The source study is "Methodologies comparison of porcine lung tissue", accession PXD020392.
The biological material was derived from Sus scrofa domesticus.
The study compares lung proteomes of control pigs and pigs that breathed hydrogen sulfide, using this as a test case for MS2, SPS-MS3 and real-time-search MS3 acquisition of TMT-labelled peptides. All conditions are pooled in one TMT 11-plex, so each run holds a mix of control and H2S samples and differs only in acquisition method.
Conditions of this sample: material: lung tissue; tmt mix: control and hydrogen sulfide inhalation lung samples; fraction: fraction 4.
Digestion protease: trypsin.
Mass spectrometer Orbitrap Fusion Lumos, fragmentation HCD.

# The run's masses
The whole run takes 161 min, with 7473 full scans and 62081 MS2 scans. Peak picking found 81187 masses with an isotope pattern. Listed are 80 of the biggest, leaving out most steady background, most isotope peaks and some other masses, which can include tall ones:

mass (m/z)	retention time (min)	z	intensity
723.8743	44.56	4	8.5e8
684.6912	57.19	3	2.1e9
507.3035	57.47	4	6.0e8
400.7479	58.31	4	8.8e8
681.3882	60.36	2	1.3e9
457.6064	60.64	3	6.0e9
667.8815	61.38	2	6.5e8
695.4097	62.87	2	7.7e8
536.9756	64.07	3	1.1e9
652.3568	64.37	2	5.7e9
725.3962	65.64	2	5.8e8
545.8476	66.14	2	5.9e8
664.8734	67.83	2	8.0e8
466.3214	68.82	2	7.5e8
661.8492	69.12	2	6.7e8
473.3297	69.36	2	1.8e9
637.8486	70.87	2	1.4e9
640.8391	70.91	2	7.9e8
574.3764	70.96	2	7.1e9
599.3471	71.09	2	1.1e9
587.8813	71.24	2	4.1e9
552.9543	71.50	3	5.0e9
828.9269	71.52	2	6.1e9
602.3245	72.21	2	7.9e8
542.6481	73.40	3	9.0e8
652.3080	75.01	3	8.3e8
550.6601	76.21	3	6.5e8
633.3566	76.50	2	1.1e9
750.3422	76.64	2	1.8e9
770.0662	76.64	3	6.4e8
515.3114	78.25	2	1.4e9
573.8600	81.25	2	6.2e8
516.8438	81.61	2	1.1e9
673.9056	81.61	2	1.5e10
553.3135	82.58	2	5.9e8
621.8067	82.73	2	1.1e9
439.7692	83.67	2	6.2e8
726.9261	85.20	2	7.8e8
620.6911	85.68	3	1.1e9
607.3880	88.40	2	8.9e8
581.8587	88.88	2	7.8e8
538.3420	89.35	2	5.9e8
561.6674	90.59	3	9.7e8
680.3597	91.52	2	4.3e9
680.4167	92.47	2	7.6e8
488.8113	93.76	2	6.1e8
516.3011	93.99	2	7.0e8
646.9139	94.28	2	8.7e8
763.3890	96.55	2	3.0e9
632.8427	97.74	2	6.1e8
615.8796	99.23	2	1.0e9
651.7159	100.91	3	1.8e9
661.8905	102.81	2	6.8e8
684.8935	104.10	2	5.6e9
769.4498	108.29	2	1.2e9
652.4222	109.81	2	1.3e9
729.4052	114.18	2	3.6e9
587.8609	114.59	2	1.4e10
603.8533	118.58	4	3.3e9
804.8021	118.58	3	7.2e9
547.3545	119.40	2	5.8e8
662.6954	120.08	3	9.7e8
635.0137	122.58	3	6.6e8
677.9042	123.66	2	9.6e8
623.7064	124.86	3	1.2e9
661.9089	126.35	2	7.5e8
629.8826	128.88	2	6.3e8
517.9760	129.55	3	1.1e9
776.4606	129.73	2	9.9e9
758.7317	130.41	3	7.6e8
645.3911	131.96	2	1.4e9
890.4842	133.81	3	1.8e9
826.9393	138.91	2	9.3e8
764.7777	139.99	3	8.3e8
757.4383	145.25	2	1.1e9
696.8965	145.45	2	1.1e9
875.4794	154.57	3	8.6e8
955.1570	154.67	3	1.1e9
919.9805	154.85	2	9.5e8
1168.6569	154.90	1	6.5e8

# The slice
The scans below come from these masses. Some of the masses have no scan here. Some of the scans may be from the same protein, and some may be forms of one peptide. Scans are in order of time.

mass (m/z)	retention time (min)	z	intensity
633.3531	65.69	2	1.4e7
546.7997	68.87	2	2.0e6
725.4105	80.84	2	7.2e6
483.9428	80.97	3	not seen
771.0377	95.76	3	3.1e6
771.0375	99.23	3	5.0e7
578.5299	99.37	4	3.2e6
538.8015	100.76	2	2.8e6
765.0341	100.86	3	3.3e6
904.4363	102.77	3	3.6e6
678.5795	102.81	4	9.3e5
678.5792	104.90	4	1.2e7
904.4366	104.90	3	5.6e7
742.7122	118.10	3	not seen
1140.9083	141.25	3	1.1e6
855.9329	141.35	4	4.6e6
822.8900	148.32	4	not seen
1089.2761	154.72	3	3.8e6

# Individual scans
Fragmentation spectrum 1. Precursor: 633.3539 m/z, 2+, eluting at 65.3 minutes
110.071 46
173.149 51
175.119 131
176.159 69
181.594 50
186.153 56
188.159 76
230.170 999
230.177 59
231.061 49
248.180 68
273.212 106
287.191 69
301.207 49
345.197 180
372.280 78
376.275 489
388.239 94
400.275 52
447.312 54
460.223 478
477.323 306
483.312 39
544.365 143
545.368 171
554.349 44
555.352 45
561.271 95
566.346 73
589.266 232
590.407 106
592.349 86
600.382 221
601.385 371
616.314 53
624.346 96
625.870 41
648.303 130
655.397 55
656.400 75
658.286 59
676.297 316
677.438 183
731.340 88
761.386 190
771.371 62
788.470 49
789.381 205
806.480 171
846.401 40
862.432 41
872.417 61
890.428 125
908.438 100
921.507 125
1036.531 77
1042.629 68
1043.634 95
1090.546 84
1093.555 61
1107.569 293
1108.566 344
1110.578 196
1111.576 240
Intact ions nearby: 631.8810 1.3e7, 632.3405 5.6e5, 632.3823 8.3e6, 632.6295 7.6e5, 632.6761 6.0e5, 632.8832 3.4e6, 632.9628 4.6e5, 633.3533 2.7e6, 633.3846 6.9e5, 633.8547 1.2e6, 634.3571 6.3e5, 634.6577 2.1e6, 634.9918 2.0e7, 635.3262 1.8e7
Marked peaks: [(230.170, "intact tag"), (345.197, "b1+"), (376.275, "y1+"), (460.223, "b2+"), (477.323, "y2+"), (561.271, "a3+"), (589.266, "b3+"), (590.407, "y3+"), (624.346, "parent-H2O++"), (648.303, "a4+"), (658.286, "b4-H2O+"), (676.297, "b4+"), (677.438, "y4+"), (761.386, "a5+"), (771.371, "b5-H2O+"), (788.470, "y5-H2O+"), (789.381, "b5+"), (806.480, "y5+"), (862.432, "a6+"), (872.417, "b6-H2O+"), (890.428, "b6+"), (921.507, "y6+")]
Best match: (tmt)-DDESLTK(tmt)
Assignment confidence: very high

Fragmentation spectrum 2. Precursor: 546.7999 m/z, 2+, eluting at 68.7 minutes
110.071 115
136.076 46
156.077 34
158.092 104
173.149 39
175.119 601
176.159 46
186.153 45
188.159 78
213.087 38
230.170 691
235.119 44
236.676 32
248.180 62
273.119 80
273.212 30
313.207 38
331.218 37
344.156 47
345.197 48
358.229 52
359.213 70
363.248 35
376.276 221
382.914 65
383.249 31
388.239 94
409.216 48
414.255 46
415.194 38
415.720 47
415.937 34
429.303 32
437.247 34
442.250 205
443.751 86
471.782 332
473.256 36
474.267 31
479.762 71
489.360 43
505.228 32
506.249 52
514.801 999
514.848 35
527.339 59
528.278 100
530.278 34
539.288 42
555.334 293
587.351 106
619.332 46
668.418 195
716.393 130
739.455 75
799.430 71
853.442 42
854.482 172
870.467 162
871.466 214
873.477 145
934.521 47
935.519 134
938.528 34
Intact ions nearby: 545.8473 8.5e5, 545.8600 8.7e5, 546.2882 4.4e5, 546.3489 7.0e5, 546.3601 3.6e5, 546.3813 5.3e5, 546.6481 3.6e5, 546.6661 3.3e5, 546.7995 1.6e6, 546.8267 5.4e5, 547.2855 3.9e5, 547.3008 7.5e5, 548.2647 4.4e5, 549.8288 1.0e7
Marked peaks: [(158.092, "y1-NH3+"), (175.119, "y1+"), (230.170, "intact tag"), (273.119, "y2-NH3+"), (344.156, "y3-NH3+"), (442.250, "b2-CH4SO+"), (474.267, "y4+"), (506.249, "b2+"), (514.801, "parent-CH4SO++"), (555.334, "b3-CH4SO+"), (587.351, "y5+"), (619.332, "b3+"), (668.418, "b4-CH4SO+"), (716.393, "y6+"), (739.455, "b5-CH4SO+"), (854.482, "b6-CH4SO+")]
Best match: (tmt)-M(ox)ELLADR
Assignment confidence: very high

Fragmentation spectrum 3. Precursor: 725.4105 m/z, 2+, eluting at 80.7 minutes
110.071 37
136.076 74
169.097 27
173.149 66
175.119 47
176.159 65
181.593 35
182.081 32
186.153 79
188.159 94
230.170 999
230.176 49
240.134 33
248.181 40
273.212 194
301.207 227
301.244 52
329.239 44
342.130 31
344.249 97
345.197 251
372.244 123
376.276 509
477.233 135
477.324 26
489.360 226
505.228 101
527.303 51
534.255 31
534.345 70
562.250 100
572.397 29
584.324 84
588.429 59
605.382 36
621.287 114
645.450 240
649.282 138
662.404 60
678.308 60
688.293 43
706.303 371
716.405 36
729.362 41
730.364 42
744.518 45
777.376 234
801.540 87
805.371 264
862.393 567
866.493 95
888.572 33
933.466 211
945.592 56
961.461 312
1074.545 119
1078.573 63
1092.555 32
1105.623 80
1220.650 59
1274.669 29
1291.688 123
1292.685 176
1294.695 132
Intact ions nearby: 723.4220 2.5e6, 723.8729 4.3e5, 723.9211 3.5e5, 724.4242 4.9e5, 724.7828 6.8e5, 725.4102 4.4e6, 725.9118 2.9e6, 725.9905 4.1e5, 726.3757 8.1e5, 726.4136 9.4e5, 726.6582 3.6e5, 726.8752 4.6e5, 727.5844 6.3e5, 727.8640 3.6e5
Marked peaks: [(230.170, "intact tag"), (345.197, "b1+"), (376.276, "y1+"), (477.233, "a2+"), (489.360, "y2+"), (505.228, "b2+"), (534.255, "a3+"), (562.250, "b3+"), (588.429, "y3+"), (621.287, "a4+"), (645.450, "y4+"), (649.282, "b4+"), (678.308, "a5+"), (688.293, "b5-H2O+"), (706.303, "b5+"), (716.405, "parent-H2O++"), (744.518, "y5+"), (777.376, "a6+"), (801.540, "y6+"), (805.371, "b6+"), (862.393, "b7+"), (888.572, "y7+"), (933.466, "a8+"), (945.592, "y8+"), (961.461, "b8+"), (1074.545, "b9+"), (1105.623, "y9+")]
Best match: (tmt)-DC(cam)GSGVGVIK(tmt)
Assignment confidence: very high

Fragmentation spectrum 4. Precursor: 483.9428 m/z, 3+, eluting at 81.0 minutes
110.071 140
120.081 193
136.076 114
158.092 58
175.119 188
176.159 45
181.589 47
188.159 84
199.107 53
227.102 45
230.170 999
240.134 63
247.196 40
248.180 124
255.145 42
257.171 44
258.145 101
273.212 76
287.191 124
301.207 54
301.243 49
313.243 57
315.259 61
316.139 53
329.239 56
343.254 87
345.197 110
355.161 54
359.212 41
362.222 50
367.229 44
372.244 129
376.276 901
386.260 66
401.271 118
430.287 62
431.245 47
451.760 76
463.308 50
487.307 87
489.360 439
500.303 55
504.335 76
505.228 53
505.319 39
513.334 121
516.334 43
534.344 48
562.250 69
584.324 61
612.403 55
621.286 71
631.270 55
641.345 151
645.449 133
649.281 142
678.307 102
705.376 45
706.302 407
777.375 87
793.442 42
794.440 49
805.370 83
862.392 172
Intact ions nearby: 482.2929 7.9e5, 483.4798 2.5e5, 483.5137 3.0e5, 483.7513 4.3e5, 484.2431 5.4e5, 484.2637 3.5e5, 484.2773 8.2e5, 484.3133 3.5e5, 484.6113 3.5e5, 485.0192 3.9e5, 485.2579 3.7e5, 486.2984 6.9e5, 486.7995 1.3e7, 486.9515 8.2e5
The same neutral mass as scan 3, in a different charge state and at about the same time. The peaks in common include that scan's b3+, b4+, b5+, b6+, b7+, y1+, y2+ and y4+.
Marked peaks: [(230.170, "intact tag"), (345.197, "b1+"), (376.276, "y1+"), (401.271, "y6++"), (489.360, "y2+"), (505.228, "b2+"), (562.250, "b3+"), (621.286, "a4+"), (631.270, "b4-H2O+"), (645.449, "y4+"), (649.281, "b4+"), (678.307, "a5+"), (706.302, "b5+"), (777.375, "a6+"), (805.370, "b6+"), (862.392, "b7+")]
Best match: (tmt)-DC(cam)GSGVGVIK(tmt)
Assignment confidence: very high

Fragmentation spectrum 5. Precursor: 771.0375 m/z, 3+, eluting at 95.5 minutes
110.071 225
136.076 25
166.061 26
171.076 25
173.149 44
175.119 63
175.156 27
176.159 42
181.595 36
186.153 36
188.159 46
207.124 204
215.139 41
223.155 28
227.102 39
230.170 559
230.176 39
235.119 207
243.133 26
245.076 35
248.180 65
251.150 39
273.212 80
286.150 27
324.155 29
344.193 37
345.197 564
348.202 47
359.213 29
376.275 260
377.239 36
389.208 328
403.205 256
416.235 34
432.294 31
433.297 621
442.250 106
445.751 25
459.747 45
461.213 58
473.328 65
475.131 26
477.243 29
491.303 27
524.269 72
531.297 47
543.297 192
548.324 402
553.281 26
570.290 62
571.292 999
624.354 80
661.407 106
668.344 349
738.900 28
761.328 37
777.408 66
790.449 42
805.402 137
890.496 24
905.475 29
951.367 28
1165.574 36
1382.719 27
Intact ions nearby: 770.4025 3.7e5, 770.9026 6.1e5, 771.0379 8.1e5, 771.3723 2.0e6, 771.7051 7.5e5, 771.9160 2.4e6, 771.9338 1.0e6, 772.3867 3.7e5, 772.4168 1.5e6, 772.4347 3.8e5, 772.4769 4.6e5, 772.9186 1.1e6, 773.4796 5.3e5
Marked peaks: [(110.071, "immonium H"), (207.124, "internal PH-CO"), (215.139, "internal LE-CO"), (223.155, "internal HL-CO"), (227.102, "internal PE"), (230.170, "intact tag"), (235.119, "internal PH"), (243.133, "internal LE"), (245.076, "internal ED"), (251.150, "internal HL"), (324.155, "internal PEP"), (345.197, "b1+"), (348.202, "internal PHL"), (376.275, "y1+"), (403.205, "b5++"), (433.297, "y2+"), (442.250, "b2+"), (459.747, "b6++"), (461.213, "internal PEPH"), (475.131, "internal EDDD"), (477.243, "internal EPHL"), (524.269, "b7++"), (531.297, "y3-NH3+"), (543.297, "a3+"), (548.324, "y3+"), (553.281, "b3-H2O+"), (571.292, "b3+"), (661.407, "y4+"), (668.344, "b4+"), (761.328, "b11++"), (777.408, "a5+"), (790.449, "y5+"), (805.402, "b5+"), (905.475, "y6+")]
Best match: (tmt)-DPEPHLEEDDDELDGK(tmt)
Assignment confidence: very high

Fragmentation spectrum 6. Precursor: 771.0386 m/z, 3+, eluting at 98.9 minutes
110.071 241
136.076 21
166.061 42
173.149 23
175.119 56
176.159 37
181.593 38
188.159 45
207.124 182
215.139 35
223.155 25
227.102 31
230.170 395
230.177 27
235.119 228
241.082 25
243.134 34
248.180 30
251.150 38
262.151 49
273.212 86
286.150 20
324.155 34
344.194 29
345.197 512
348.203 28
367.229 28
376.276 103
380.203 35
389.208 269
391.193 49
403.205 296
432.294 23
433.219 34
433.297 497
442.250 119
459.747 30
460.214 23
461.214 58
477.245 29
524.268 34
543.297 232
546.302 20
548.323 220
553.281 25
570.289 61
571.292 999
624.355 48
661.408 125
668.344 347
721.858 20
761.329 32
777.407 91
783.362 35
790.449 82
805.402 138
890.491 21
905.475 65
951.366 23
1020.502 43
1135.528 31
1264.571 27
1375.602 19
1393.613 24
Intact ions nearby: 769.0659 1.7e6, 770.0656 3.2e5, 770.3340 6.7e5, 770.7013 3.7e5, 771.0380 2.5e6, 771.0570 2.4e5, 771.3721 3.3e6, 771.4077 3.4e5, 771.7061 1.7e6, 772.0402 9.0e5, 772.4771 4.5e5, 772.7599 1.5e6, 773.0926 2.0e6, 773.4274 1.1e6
The same precursor as scan 5, but 3 min later. Shared peaks include that scan's b7++, b11++, y1+, y2+, y3+, y4+, y5+ and y6+.
Marked peaks: [(110.071, "immonium H"), (207.124, "internal PH-CO"), (215.139, "internal LE-CO"), (223.155, "internal HL-CO"), (227.102, "internal PE"), (230.170, "intact tag"), (235.119, "internal PH"), (243.134, "internal LE"), (251.150, "internal HL"), (324.155, "internal PEP"), (345.197, "b1+"), (348.203, "internal PHL"), (376.276, "y1+"), (403.205, "b5++"), (433.297, "y2+"), (442.250, "b2+"), (459.747, "b6++"), (461.214, "internal PEPH"), (477.245, "internal EPHL"), (524.268, "b7++"), (543.297, "a3+"), (548.323, "y3+"), (553.281, "b3-H2O+"), (571.292, "b3+"), (661.408, "y4+"), (668.344, "b4+"), (761.329, "b11++"), (777.407, "a5+"), (790.449, "y5+"), (805.402, "b5+"), (905.475, "y6+"), (1020.502, "y7+"), (1135.528, "y8+"), (1264.571, "y9+"), (1375.602, "y10-H2O+"), (1393.613, "y10+")]
Best match: (tmt)-DPEPHLEEDDDELDGK(tmt)
Assignment confidence: very high

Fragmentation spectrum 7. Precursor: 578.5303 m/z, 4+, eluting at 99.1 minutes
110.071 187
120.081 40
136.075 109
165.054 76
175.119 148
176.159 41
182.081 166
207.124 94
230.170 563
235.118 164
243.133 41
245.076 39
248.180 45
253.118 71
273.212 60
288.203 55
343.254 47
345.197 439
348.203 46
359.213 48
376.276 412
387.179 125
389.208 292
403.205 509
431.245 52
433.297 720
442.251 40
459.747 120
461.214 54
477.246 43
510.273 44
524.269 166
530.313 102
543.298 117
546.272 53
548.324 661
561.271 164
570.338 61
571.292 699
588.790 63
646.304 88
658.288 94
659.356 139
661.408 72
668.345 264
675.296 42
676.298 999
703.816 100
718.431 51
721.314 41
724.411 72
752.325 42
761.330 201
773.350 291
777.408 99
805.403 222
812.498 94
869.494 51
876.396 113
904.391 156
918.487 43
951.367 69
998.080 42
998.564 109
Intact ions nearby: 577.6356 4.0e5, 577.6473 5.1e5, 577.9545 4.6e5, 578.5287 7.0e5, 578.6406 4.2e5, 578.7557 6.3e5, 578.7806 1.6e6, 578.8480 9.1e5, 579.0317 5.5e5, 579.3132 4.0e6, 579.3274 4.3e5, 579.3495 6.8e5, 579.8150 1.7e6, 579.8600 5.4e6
Same neutral mass as scan 5, in a different charge state, but 4 min later. The peaks in common include scan 5's b5++, b6++, b7++, b11++, y1+, y2+, y3+ and y4+.
Marked peaks: [(110.071, "immonium H"), (207.124, "internal PH-CO"), (230.170, "intact tag"), (235.118, "internal PH"), (243.133, "internal LE"), (245.076, "internal ED"), (345.197, "b1+"), (348.203, "internal PHL"), (376.276, "y1+"), (403.205, "b5++"), (433.297, "y2+"), (442.251, "b2+"), (459.747, "b6++"), (461.214, "internal PEPH"), (477.246, "internal EPHL"), (524.269, "b7++"), (530.313, "y3-H2O+"), (543.298, "a3+"), (548.324, "y3+"), (571.292, "b3+"), (588.790, "b8++"), (646.304, "b9++"), (661.408, "y4+"), (668.345, "b4+"), (703.816, "b10++"), (721.314, "internal PHLEED"), (752.325, "b11-H2O++"), (761.330, "b11++"), (777.408, "a5+"), (805.403, "b5+"), (918.487, "b6+")]
Best match: (tmt)-DPEPHLEEDDDELDGK(tmt)
Assignment confidence: very high

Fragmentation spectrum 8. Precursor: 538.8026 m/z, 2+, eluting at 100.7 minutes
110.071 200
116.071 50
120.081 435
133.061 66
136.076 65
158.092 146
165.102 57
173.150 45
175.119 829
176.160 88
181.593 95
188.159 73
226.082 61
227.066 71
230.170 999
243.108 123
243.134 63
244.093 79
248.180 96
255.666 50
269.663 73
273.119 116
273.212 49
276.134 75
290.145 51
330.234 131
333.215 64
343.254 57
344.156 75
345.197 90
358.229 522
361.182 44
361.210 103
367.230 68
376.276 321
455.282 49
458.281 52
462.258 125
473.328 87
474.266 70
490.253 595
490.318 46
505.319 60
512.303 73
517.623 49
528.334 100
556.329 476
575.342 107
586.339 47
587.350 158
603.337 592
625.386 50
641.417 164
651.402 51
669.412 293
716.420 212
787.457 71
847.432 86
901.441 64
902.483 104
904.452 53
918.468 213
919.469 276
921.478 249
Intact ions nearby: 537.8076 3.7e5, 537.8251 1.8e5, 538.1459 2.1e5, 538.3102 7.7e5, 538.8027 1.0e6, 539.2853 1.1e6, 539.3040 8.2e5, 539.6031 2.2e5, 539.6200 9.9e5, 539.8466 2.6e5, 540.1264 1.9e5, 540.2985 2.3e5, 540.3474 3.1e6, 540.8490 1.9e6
Relative to scan 2, this peptide measures about 15.99 Da lighter. Shared peaks include that scan's y1+, y4+ and y5+. Moved by the same mass: scan 2's b2+ to 490.253, b3+ to 603.337.
Marked peaks: [(158.092, "y1-NH3+"), (175.119, "y1+"), (230.170, "intact tag"), (273.119, "y2-NH3+"), (290.145, "y2+"), (333.215, "a1+"), (344.156, "y3-NH3+"), (361.182, "y3+"), (361.210, "b1+"), (462.258, "a2+"), (474.266, "y4+"), (490.253, "b2+"), (575.342, "a3+"), (587.350, "y5+"), (603.337, "b3+"), (716.420, "b4+"), (787.457, "b5+"), (902.483, "b6+")]
Best match: (tmt)-MELLADR
Assignment confidence: very high

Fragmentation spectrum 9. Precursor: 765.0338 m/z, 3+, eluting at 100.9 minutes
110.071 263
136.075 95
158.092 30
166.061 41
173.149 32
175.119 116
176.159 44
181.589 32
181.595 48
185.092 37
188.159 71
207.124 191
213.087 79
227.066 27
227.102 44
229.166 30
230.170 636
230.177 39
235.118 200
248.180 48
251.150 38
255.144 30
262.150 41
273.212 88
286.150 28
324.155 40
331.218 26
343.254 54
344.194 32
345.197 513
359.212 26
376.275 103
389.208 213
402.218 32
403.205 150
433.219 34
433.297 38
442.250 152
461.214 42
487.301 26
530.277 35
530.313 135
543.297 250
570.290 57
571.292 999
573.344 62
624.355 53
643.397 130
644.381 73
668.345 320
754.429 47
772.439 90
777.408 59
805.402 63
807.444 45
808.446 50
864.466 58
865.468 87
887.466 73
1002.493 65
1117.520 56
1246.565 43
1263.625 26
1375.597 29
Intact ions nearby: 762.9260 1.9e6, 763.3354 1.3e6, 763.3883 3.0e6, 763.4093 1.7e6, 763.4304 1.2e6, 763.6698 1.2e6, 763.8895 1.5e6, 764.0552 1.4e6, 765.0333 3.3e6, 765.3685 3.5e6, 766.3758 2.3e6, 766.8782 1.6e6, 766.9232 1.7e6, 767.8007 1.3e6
Relative to scan 5, the neutral mass is about 18.01 Da lighter. The peaks in common include scan 5's b1+, b2+, b3+, b4+, b5+, b5++, y1+ and y2+. Moved by the same mass: that scan's y3+ to 530.313, y4+ to 643.397, y5+ to 772.439, y6+ to 887.466.
Marked peaks: [(110.071, "immonium H"), (207.124, "internal PH-CO"), (227.102, "internal PE"), (230.170, "intact tag"), (235.118, "internal PH"), (251.150, "internal HL"), (324.155, "internal PEP"), (345.197, "b1+"), (376.275, "y1+"), (403.205, "b5++"), (433.297, "y2+"), (442.250, "b2+"), (461.214, "internal PEPH"), (530.313, "y3+"), (543.297, "a3+"), (571.292, "b3+"), (643.397, "y4+"), (668.345, "b4+"), (754.429, "y5-H2O+"), (772.439, "y5+"), (777.408, "a5+"), (805.402, "b5+"), (887.466, "y6+"), (1002.493, "y7+"), (1117.520, "y8+"), (1246.565, "y9+"), (1375.597, "y10+")]
Best match: (tmt)-DPEPHLEEDDDELD(-h2o)GK(tmt)
Assignment confidence: high

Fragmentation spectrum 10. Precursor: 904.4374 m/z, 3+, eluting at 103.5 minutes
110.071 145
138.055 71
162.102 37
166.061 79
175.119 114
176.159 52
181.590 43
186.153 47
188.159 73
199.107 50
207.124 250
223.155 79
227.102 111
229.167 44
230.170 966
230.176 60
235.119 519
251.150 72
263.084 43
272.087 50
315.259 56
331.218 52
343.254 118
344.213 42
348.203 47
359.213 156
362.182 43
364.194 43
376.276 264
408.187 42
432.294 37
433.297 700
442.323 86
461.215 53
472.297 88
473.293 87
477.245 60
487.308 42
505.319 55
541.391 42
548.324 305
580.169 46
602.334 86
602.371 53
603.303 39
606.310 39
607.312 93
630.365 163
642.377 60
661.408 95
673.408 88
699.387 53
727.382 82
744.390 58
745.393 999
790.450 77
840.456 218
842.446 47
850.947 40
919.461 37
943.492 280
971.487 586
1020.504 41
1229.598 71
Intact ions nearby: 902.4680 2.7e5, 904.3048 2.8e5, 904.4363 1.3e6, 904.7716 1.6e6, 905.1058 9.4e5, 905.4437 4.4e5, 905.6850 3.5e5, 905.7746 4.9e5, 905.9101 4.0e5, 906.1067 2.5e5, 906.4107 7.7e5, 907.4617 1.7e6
Against scan 6, this peptide measures about 400.20 Da heavier. The peaks in common include that scan's y1+, y2+, y3+, y4+, y5+ and y7+. Moved by the same mass, divided by the ion's charge: that scan's b1+ to 745.393 (b4+ here), b2+ to 842.446 (b5+ here), b3+ to 971.487 (b6+ here), b5++ to 603.303 (b8++ here).
Marked peaks: [(110.071, "immonium H"), (199.107, "internal PE-CO"), (207.124, "internal PH-CO"), (223.155, "internal HL-CO"), (227.102, "internal PE"), (230.170, "intact tag"), (235.119, "internal PH"), (251.150, "internal HL"), (348.203, "internal PHL"), (364.194, "b4-H2O++"), (376.276, "y1+"), (433.297, "y2+"), (461.215, "internal PEPH"), (473.293, "internal K(tmt)D"), (477.245, "b6-H2O++"), (487.308, "internal EK(tmt)"), (548.324, "y3+"), (602.334, "internal EK(tmt)D"), (602.371, "a3+"), (603.303, "b8++"), (630.365, "b3+"), (661.408, "y4+"), (699.387, "internal EK(tmt)DP"), (727.382, "b4-H2O+"), (745.393, "b4+"), (790.450, "y5+"), (842.446, "b5+"), (943.492, "a6+"), (971.487, "b6+"), (1020.504, "y7+")]
Best match: (ac)-TEK(tmt)DPEPHLEEDDDELDGK(tmt)
Assignment confidence: very high

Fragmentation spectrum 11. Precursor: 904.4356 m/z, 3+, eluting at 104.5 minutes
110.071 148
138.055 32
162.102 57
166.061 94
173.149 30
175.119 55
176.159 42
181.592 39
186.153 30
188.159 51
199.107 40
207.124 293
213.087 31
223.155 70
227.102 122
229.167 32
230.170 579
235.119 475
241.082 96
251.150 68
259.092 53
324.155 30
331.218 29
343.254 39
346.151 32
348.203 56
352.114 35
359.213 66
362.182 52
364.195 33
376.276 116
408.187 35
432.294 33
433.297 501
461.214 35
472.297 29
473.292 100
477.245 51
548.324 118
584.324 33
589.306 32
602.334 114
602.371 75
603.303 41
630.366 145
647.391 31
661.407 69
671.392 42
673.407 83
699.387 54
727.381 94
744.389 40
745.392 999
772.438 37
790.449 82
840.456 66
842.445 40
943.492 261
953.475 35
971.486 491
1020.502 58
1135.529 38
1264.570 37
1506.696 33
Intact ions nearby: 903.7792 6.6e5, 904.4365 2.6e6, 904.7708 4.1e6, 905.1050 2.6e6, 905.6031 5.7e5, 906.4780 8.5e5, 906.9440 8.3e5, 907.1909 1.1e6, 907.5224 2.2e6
Same precursor as scan 10. Shared peaks include that scan's b6+, b8++, y1+, y2+, y3+, y4+, y5+ and y7+.
Marked peaks: [(110.071, "immonium H"), (199.107, "internal PE-CO"), (207.124, "internal PH-CO"), (213.087, "internal DP"), (223.155, "internal HL-CO"), (227.102, "internal PE"), (230.170, "intact tag"), (235.119, "internal PH"), (241.082, "internal EE-H2O"), (251.150, "internal HL"), (259.092, "internal EE"), (324.155, "internal PEP"), (348.203, "internal PHL"), (364.195, "b4-H2O++"), (376.276, "y1+"), (433.297, "y2+"), (461.214, "internal PEPH"), (473.292, "internal K(tmt)D"), (477.245, "b6-H2O++"), (548.324, "y3+"), (584.324, "internal EK(tmt)D-H2O"), (602.334, "internal EK(tmt)D"), (602.371, "a3+"), (603.303, "b8++"), (630.366, "b3+"), (661.407, "y4+"), (699.387, "internal EK(tmt)DP"), (727.381, "b4-H2O+"), (745.392, "b4+"), (772.438, "y5-H2O+"), (790.449, "y5+"), (842.445, "b5+"), (943.492, "a6+"), (953.475, "b6-H2O+"), (971.486, "b6+"), (1020.502, "y7+"), (1135.529, "y8+"), (1264.570, "y9+"), (1506.696, "y11+")]
Best match: (ac)-TEK(tmt)DPEPHLEEDDDELDGK(tmt)
Assignment confidence: very high

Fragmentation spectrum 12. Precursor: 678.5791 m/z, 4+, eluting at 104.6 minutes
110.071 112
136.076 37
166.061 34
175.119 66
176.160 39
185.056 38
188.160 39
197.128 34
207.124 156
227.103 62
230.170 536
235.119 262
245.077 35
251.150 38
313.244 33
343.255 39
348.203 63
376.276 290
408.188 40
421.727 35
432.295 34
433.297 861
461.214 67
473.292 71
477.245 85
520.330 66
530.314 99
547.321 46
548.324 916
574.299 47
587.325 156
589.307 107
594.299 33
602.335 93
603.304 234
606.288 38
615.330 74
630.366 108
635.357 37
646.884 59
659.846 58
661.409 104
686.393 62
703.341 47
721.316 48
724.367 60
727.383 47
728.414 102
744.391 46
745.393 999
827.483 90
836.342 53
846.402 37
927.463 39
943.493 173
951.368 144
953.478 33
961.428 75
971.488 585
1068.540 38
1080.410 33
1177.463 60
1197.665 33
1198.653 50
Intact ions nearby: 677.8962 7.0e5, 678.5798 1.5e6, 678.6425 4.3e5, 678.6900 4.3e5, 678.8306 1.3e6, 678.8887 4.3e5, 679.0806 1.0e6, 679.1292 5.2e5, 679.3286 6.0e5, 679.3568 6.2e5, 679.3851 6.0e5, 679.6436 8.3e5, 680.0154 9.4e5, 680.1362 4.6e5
Same neutral mass as scan 11, in a different charge state and at about the same time. Shared peaks include scan 11's b3+, b4+, b6+, b8++, y1+, y2+, y3+ and y4+.
Marked peaks: [(110.071, "immonium H"), (207.124, "internal PH-CO"), (227.103, "internal PE"), (230.170, "intact tag"), (235.119, "internal PH"), (245.077, "internal ED"), (251.150, "internal HL"), (348.203, "internal PHL"), (376.276, "y1+"), (421.727, "b5++"), (433.297, "y2+"), (461.214, "internal PEPH"), (473.292, "internal K(tmt)D"), (477.245, "b6-H2O++"), (530.314, "y3-H2O+"), (548.324, "y3+"), (574.299, "internal PEPHL"), (594.299, "b8-H2O++"), (602.335, "internal EK(tmt)D"), (603.304, "b8++"), (606.288, "internal PHLEE"), (630.366, "b3+"), (659.846, "b9++"), (661.409, "y4+"), (703.341, "internal PEPHLE"), (721.316, "internal PHLEED"), (724.367, "b10++"), (727.383, "b4-H2O+"), (745.393, "b4+"), (846.402, "b12++"), (943.493, "a6+"), (953.478, "b6-H2O+"), (961.428, "b14++"), (971.488, "b6+"), (1068.540, "b7+")]
Best match: (ac)-TEK(tmt)DPEPHLEEDDDELDGK(tmt)
Assignment confidence: very high

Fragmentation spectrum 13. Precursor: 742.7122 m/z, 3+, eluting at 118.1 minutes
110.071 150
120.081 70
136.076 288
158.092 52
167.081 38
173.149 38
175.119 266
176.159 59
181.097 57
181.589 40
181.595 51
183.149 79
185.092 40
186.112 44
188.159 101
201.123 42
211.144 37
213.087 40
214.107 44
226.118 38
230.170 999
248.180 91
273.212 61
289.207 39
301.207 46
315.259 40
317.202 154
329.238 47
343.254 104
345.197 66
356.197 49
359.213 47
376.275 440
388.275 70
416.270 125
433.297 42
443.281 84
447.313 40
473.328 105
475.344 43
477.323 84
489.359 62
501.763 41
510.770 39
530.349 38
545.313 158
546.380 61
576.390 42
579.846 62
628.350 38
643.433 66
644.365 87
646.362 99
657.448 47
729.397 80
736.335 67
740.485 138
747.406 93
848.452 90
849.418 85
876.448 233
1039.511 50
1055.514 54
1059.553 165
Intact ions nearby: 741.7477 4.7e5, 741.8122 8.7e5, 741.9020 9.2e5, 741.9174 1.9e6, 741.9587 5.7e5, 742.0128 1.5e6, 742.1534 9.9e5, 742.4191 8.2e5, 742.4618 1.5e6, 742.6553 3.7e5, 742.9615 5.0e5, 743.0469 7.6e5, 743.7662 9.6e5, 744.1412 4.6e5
Marked peaks: [(110.071, "immonium H"), (136.076, "immonium Y"), (158.092, "y1-NH3+"), (175.119, "y1+"), (230.170, "intact tag"), (315.259, "a1+"), (343.254, "b1+"), (545.313, "b3+"), (628.350, "b4-H2O+"), (646.362, "b4+"), (729.397, "b5-H2O+"), (736.335, "y6+"), (747.406, "b5+"), (848.452, "a6+"), (849.418, "y7+"), (876.448, "b6+"), (1039.511, "b7+"), (1059.553, "y9+")]
Best match: (tmt)-LSDTTEYQPILSSYSHR
Assignment confidence: very high
Probably mixed in: (tmt)-SVPMVPPGIK(tmt) [z=2] - y1+ 376.275, b2+ 416.270, y2+ 489.359, y3+ 546.380, y4+ 643.433, b4+ 644.365, y5+ 740.485

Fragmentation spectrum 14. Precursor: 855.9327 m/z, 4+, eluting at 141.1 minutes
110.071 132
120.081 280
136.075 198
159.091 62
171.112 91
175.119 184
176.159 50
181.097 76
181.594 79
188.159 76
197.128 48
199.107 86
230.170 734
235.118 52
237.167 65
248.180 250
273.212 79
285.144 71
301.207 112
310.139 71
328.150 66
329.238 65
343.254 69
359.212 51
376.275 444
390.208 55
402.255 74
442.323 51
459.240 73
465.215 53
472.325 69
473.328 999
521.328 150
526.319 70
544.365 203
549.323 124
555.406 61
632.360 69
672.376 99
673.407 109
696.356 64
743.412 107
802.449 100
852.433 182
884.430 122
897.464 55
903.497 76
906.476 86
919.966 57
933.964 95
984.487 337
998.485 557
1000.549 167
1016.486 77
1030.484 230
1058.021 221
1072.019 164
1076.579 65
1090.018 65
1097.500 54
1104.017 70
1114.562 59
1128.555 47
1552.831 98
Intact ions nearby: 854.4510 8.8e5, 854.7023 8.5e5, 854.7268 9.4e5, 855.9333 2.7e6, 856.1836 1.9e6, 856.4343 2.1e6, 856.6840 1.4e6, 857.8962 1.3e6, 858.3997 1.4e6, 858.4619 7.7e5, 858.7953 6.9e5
Marked peaks: [(120.081, "immonium F"), (136.075, "immonium Y"), (171.112, "internal TP-CO"), (181.097, "internal TP-H2O"), (199.107, "internal TP"), (230.170, "intact tag"), (237.167, "y2++"), (273.212, "a1+"), (301.207, "b1+"), (310.139, "internal PTE-H2O"), (328.150, "internal PTE"), (376.275, "y1+"), (402.255, "b2+"), (473.328, "y2+"), (521.328, "a3+"), (544.365, "y3+"), (549.323, "b3+"), (632.360, "b4-CH4SO+"), (672.376, "y10-H2O++"), (673.407, "y4+"), (696.356, "b4+"), (802.449, "y5+"), (884.430, "b14++"), (903.497, "y6+"), (1000.549, "y7+"), (1030.484, "b16++"), (1104.017, "b17++")]
Best match: (tmt)-ATFM(ox)VGSYGPRPEEYEFLTPTEEAPK(tmt)
Assignment confidence: very high

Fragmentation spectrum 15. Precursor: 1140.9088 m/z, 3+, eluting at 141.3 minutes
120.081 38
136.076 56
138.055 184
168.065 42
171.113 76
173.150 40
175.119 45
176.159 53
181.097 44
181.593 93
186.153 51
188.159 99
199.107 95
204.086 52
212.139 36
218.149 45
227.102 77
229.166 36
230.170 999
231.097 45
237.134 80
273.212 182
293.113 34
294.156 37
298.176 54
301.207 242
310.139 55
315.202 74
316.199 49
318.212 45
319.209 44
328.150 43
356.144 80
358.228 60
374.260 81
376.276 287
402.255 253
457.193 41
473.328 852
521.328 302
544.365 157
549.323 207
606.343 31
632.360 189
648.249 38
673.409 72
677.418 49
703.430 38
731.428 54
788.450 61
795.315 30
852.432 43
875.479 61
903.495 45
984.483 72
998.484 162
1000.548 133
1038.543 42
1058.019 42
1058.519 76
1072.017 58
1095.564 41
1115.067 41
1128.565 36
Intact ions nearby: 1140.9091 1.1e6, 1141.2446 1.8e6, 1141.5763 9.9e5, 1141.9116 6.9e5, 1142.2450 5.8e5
Same neutral mass as scan 14, in a different charge state and at about the same time. The peaks in common include scan 14's b2+, b3+, y1+, y2+, y3+, y4+, y6+ and y7+.
Marked peaks: [(120.081, "immonium F"), (136.076, "immonium Y"), (171.113, "internal TP-CO"), (181.097, "internal TP-H2O"), (199.107, "internal TP"), (227.102, "internal PE"), (230.170, "intact tag"), (231.097, "internal TE"), (273.212, "a1+"), (293.113, "internal EY"), (301.207, "b1+"), (310.139, "internal PTE-H2O"), (328.150, "internal PTE"), (356.144, "internal PEE"), (374.260, "a2+"), (376.276, "y1+"), (402.255, "b2+"), (457.193, "internal PTEE"), (473.328, "y2+"), (521.328, "a3+"), (544.365, "y3+"), (549.323, "b3+"), (632.360, "b4-CH4SO+"), (648.249, "internal PEEYE"), (673.409, "y4+"), (731.428, "b5-CH4SO+"), (788.450, "b6-CH4SO+"), (795.315, "internal PEEYEF"), (875.479, "b7-CH4SO+"), (903.495, "y6+"), (1000.548, "y7+"), (1038.543, "b8-CH4SO+"), (1095.564, "b9-CH4SO+")]
Best match: (tmt)-ATFM(ox)VGSYGPRPEEYEFLTPTEEAPK(tmt)
Assignment confidence: high

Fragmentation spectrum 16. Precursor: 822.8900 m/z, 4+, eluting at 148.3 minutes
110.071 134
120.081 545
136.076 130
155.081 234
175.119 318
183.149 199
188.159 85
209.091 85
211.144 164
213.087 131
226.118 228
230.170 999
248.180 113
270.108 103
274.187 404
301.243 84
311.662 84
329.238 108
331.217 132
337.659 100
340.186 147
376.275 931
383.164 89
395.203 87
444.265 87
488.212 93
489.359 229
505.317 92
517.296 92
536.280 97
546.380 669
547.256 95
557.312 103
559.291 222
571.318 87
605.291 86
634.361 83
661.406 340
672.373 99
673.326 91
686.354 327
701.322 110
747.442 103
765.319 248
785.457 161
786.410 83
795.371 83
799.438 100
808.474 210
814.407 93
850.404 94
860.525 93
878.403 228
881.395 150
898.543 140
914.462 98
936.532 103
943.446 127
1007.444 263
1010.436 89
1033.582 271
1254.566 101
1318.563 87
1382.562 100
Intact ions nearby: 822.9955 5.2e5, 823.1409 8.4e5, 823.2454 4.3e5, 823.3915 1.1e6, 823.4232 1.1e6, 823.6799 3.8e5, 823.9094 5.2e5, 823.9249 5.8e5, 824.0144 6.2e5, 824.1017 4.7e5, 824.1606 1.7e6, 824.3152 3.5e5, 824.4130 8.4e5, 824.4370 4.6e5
Marked peaks: [(120.081, "immonium F"), (226.118, "internal PGA"), (230.170, "intact tag"), (340.186, "internal PLE"), (376.275, "y1+"), (488.212, "internal PGAFD"), (489.359, "y2+"), (517.296, "y8++"), (546.380, "y3+"), (605.291, "b3+"), (661.406, "y4+"), (701.322, "b4-CH4SO+"), (765.319, "b4+"), (808.474, "y5+"), (814.407, "b5-CH4SO+"), (850.404, "a5+"), (878.403, "b5+"), (936.532, "y7+"), (943.446, "b6-CH4SO+"), (1007.444, "b6+"), (1033.582, "y8+"), (1318.563, "b10-CH4SO+"), (1382.562, "b10+")]
Best match: (tmt)-NM(ox)NC(cam)IEM(ox)GGNPLENSGFEPGAFDGLK(tmt)
Assignment confidence: high
Probably mixed in: (tmt)-VDDLLIIEEK(tmt) [z=2] - b2+ 444.265, y2+ 505.317, b3+ 559.291, y3+ 634.361, b4+ 672.373, y4+ 747.442, b5+ 785.457, y5+ 860.525, b6+ 898.543

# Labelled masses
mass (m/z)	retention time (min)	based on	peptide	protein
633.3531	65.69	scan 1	(tmt)-DDESLTK(tmt)	Rho GDP-dissociation inhibitor 2 (A0A8D1SBT4)
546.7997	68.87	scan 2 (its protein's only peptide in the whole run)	(tmt)-M(ox)ELLADR	SIAE (rests on one peptide)
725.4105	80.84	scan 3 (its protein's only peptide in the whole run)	(tmt)-DC(cam)GSGVGVIK(tmt)	NPC2 (rests on one peptide)
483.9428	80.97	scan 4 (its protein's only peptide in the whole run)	(tmt)-DC(cam)GSGVGVIK(tmt)	NPC2 (rests on one peptide)
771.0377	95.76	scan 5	(tmt)-DPEPHLEEDDDELDGK(tmt)	Rho GDP-dissociation inhibitor 2 (A0A8D1SBT4)
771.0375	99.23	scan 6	(tmt)-DPEPHLEEDDDELDGK(tmt)	Rho GDP-dissociation inhibitor 2 (A0A8D1SBT4)
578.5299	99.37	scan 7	(tmt)-DPEPHLEEDDDELDGK(tmt)	Rho GDP-dissociation inhibitor 2 (A0A8D1SBT4)
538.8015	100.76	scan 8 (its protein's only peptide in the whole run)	(tmt)-MELLADR	SIAE (rests on one peptide)
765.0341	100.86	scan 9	(tmt)-DPEPHLEEDDDELD(-h2o)GK(tmt)	Rho GDP-dissociation inhibitor 2 (A0A8D1SBT4)
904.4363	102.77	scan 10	(ac)-TEK(tmt)DPEPHLEEDDDELDGK(tmt)	Rho GDP-dissociation inhibitor 2 (A0A8D1SBT4)
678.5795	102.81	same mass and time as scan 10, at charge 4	(ac)-TEK(tmt)DPEPHLEEDDDELDGK(tmt)	Rho GDP-dissociation inhibitor 2 (A0A8D1SBT4)
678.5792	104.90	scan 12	(ac)-TEK(tmt)DPEPHLEEDDDELDGK(tmt)	Rho GDP-dissociation inhibitor 2 (A0A8D1SBT4)
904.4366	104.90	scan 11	(ac)-TEK(tmt)DPEPHLEEDDDELDGK(tmt)	Rho GDP-dissociation inhibitor 2 (A0A8D1SBT4)
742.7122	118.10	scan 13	(tmt)-LSDTTEYQPILSSYSHR	RPRD2
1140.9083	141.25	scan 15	(tmt)-ATFM(ox)VGSYGPRPEEYEFLTPTEEAPK(tmt)	Rho GDP-dissociation inhibitor 2 (A0A8D1SBT4)
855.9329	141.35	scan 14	(tmt)-ATFM(ox)VGSYGPRPEEYEFLTPTEEAPK(tmt)	Rho GDP-dissociation inhibitor 2 (A0A8D1SBT4)
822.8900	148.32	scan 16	(tmt)-NM(ox)NC(cam)IEM(ox)GGNPLENSGFEPGAFDGLK(tmt)	Biglycan (A0A480XDR9)
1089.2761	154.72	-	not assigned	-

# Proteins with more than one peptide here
- Scans 1, 5, 6, 7, 9, 10, 11, 12, 14 and 15: 4 peptides of Rho GDP-dissociation inhibitor 2 (A0A8D1SBT4). These scans cover residues 2-20, 40-46 and 138-163 of its 200 residues.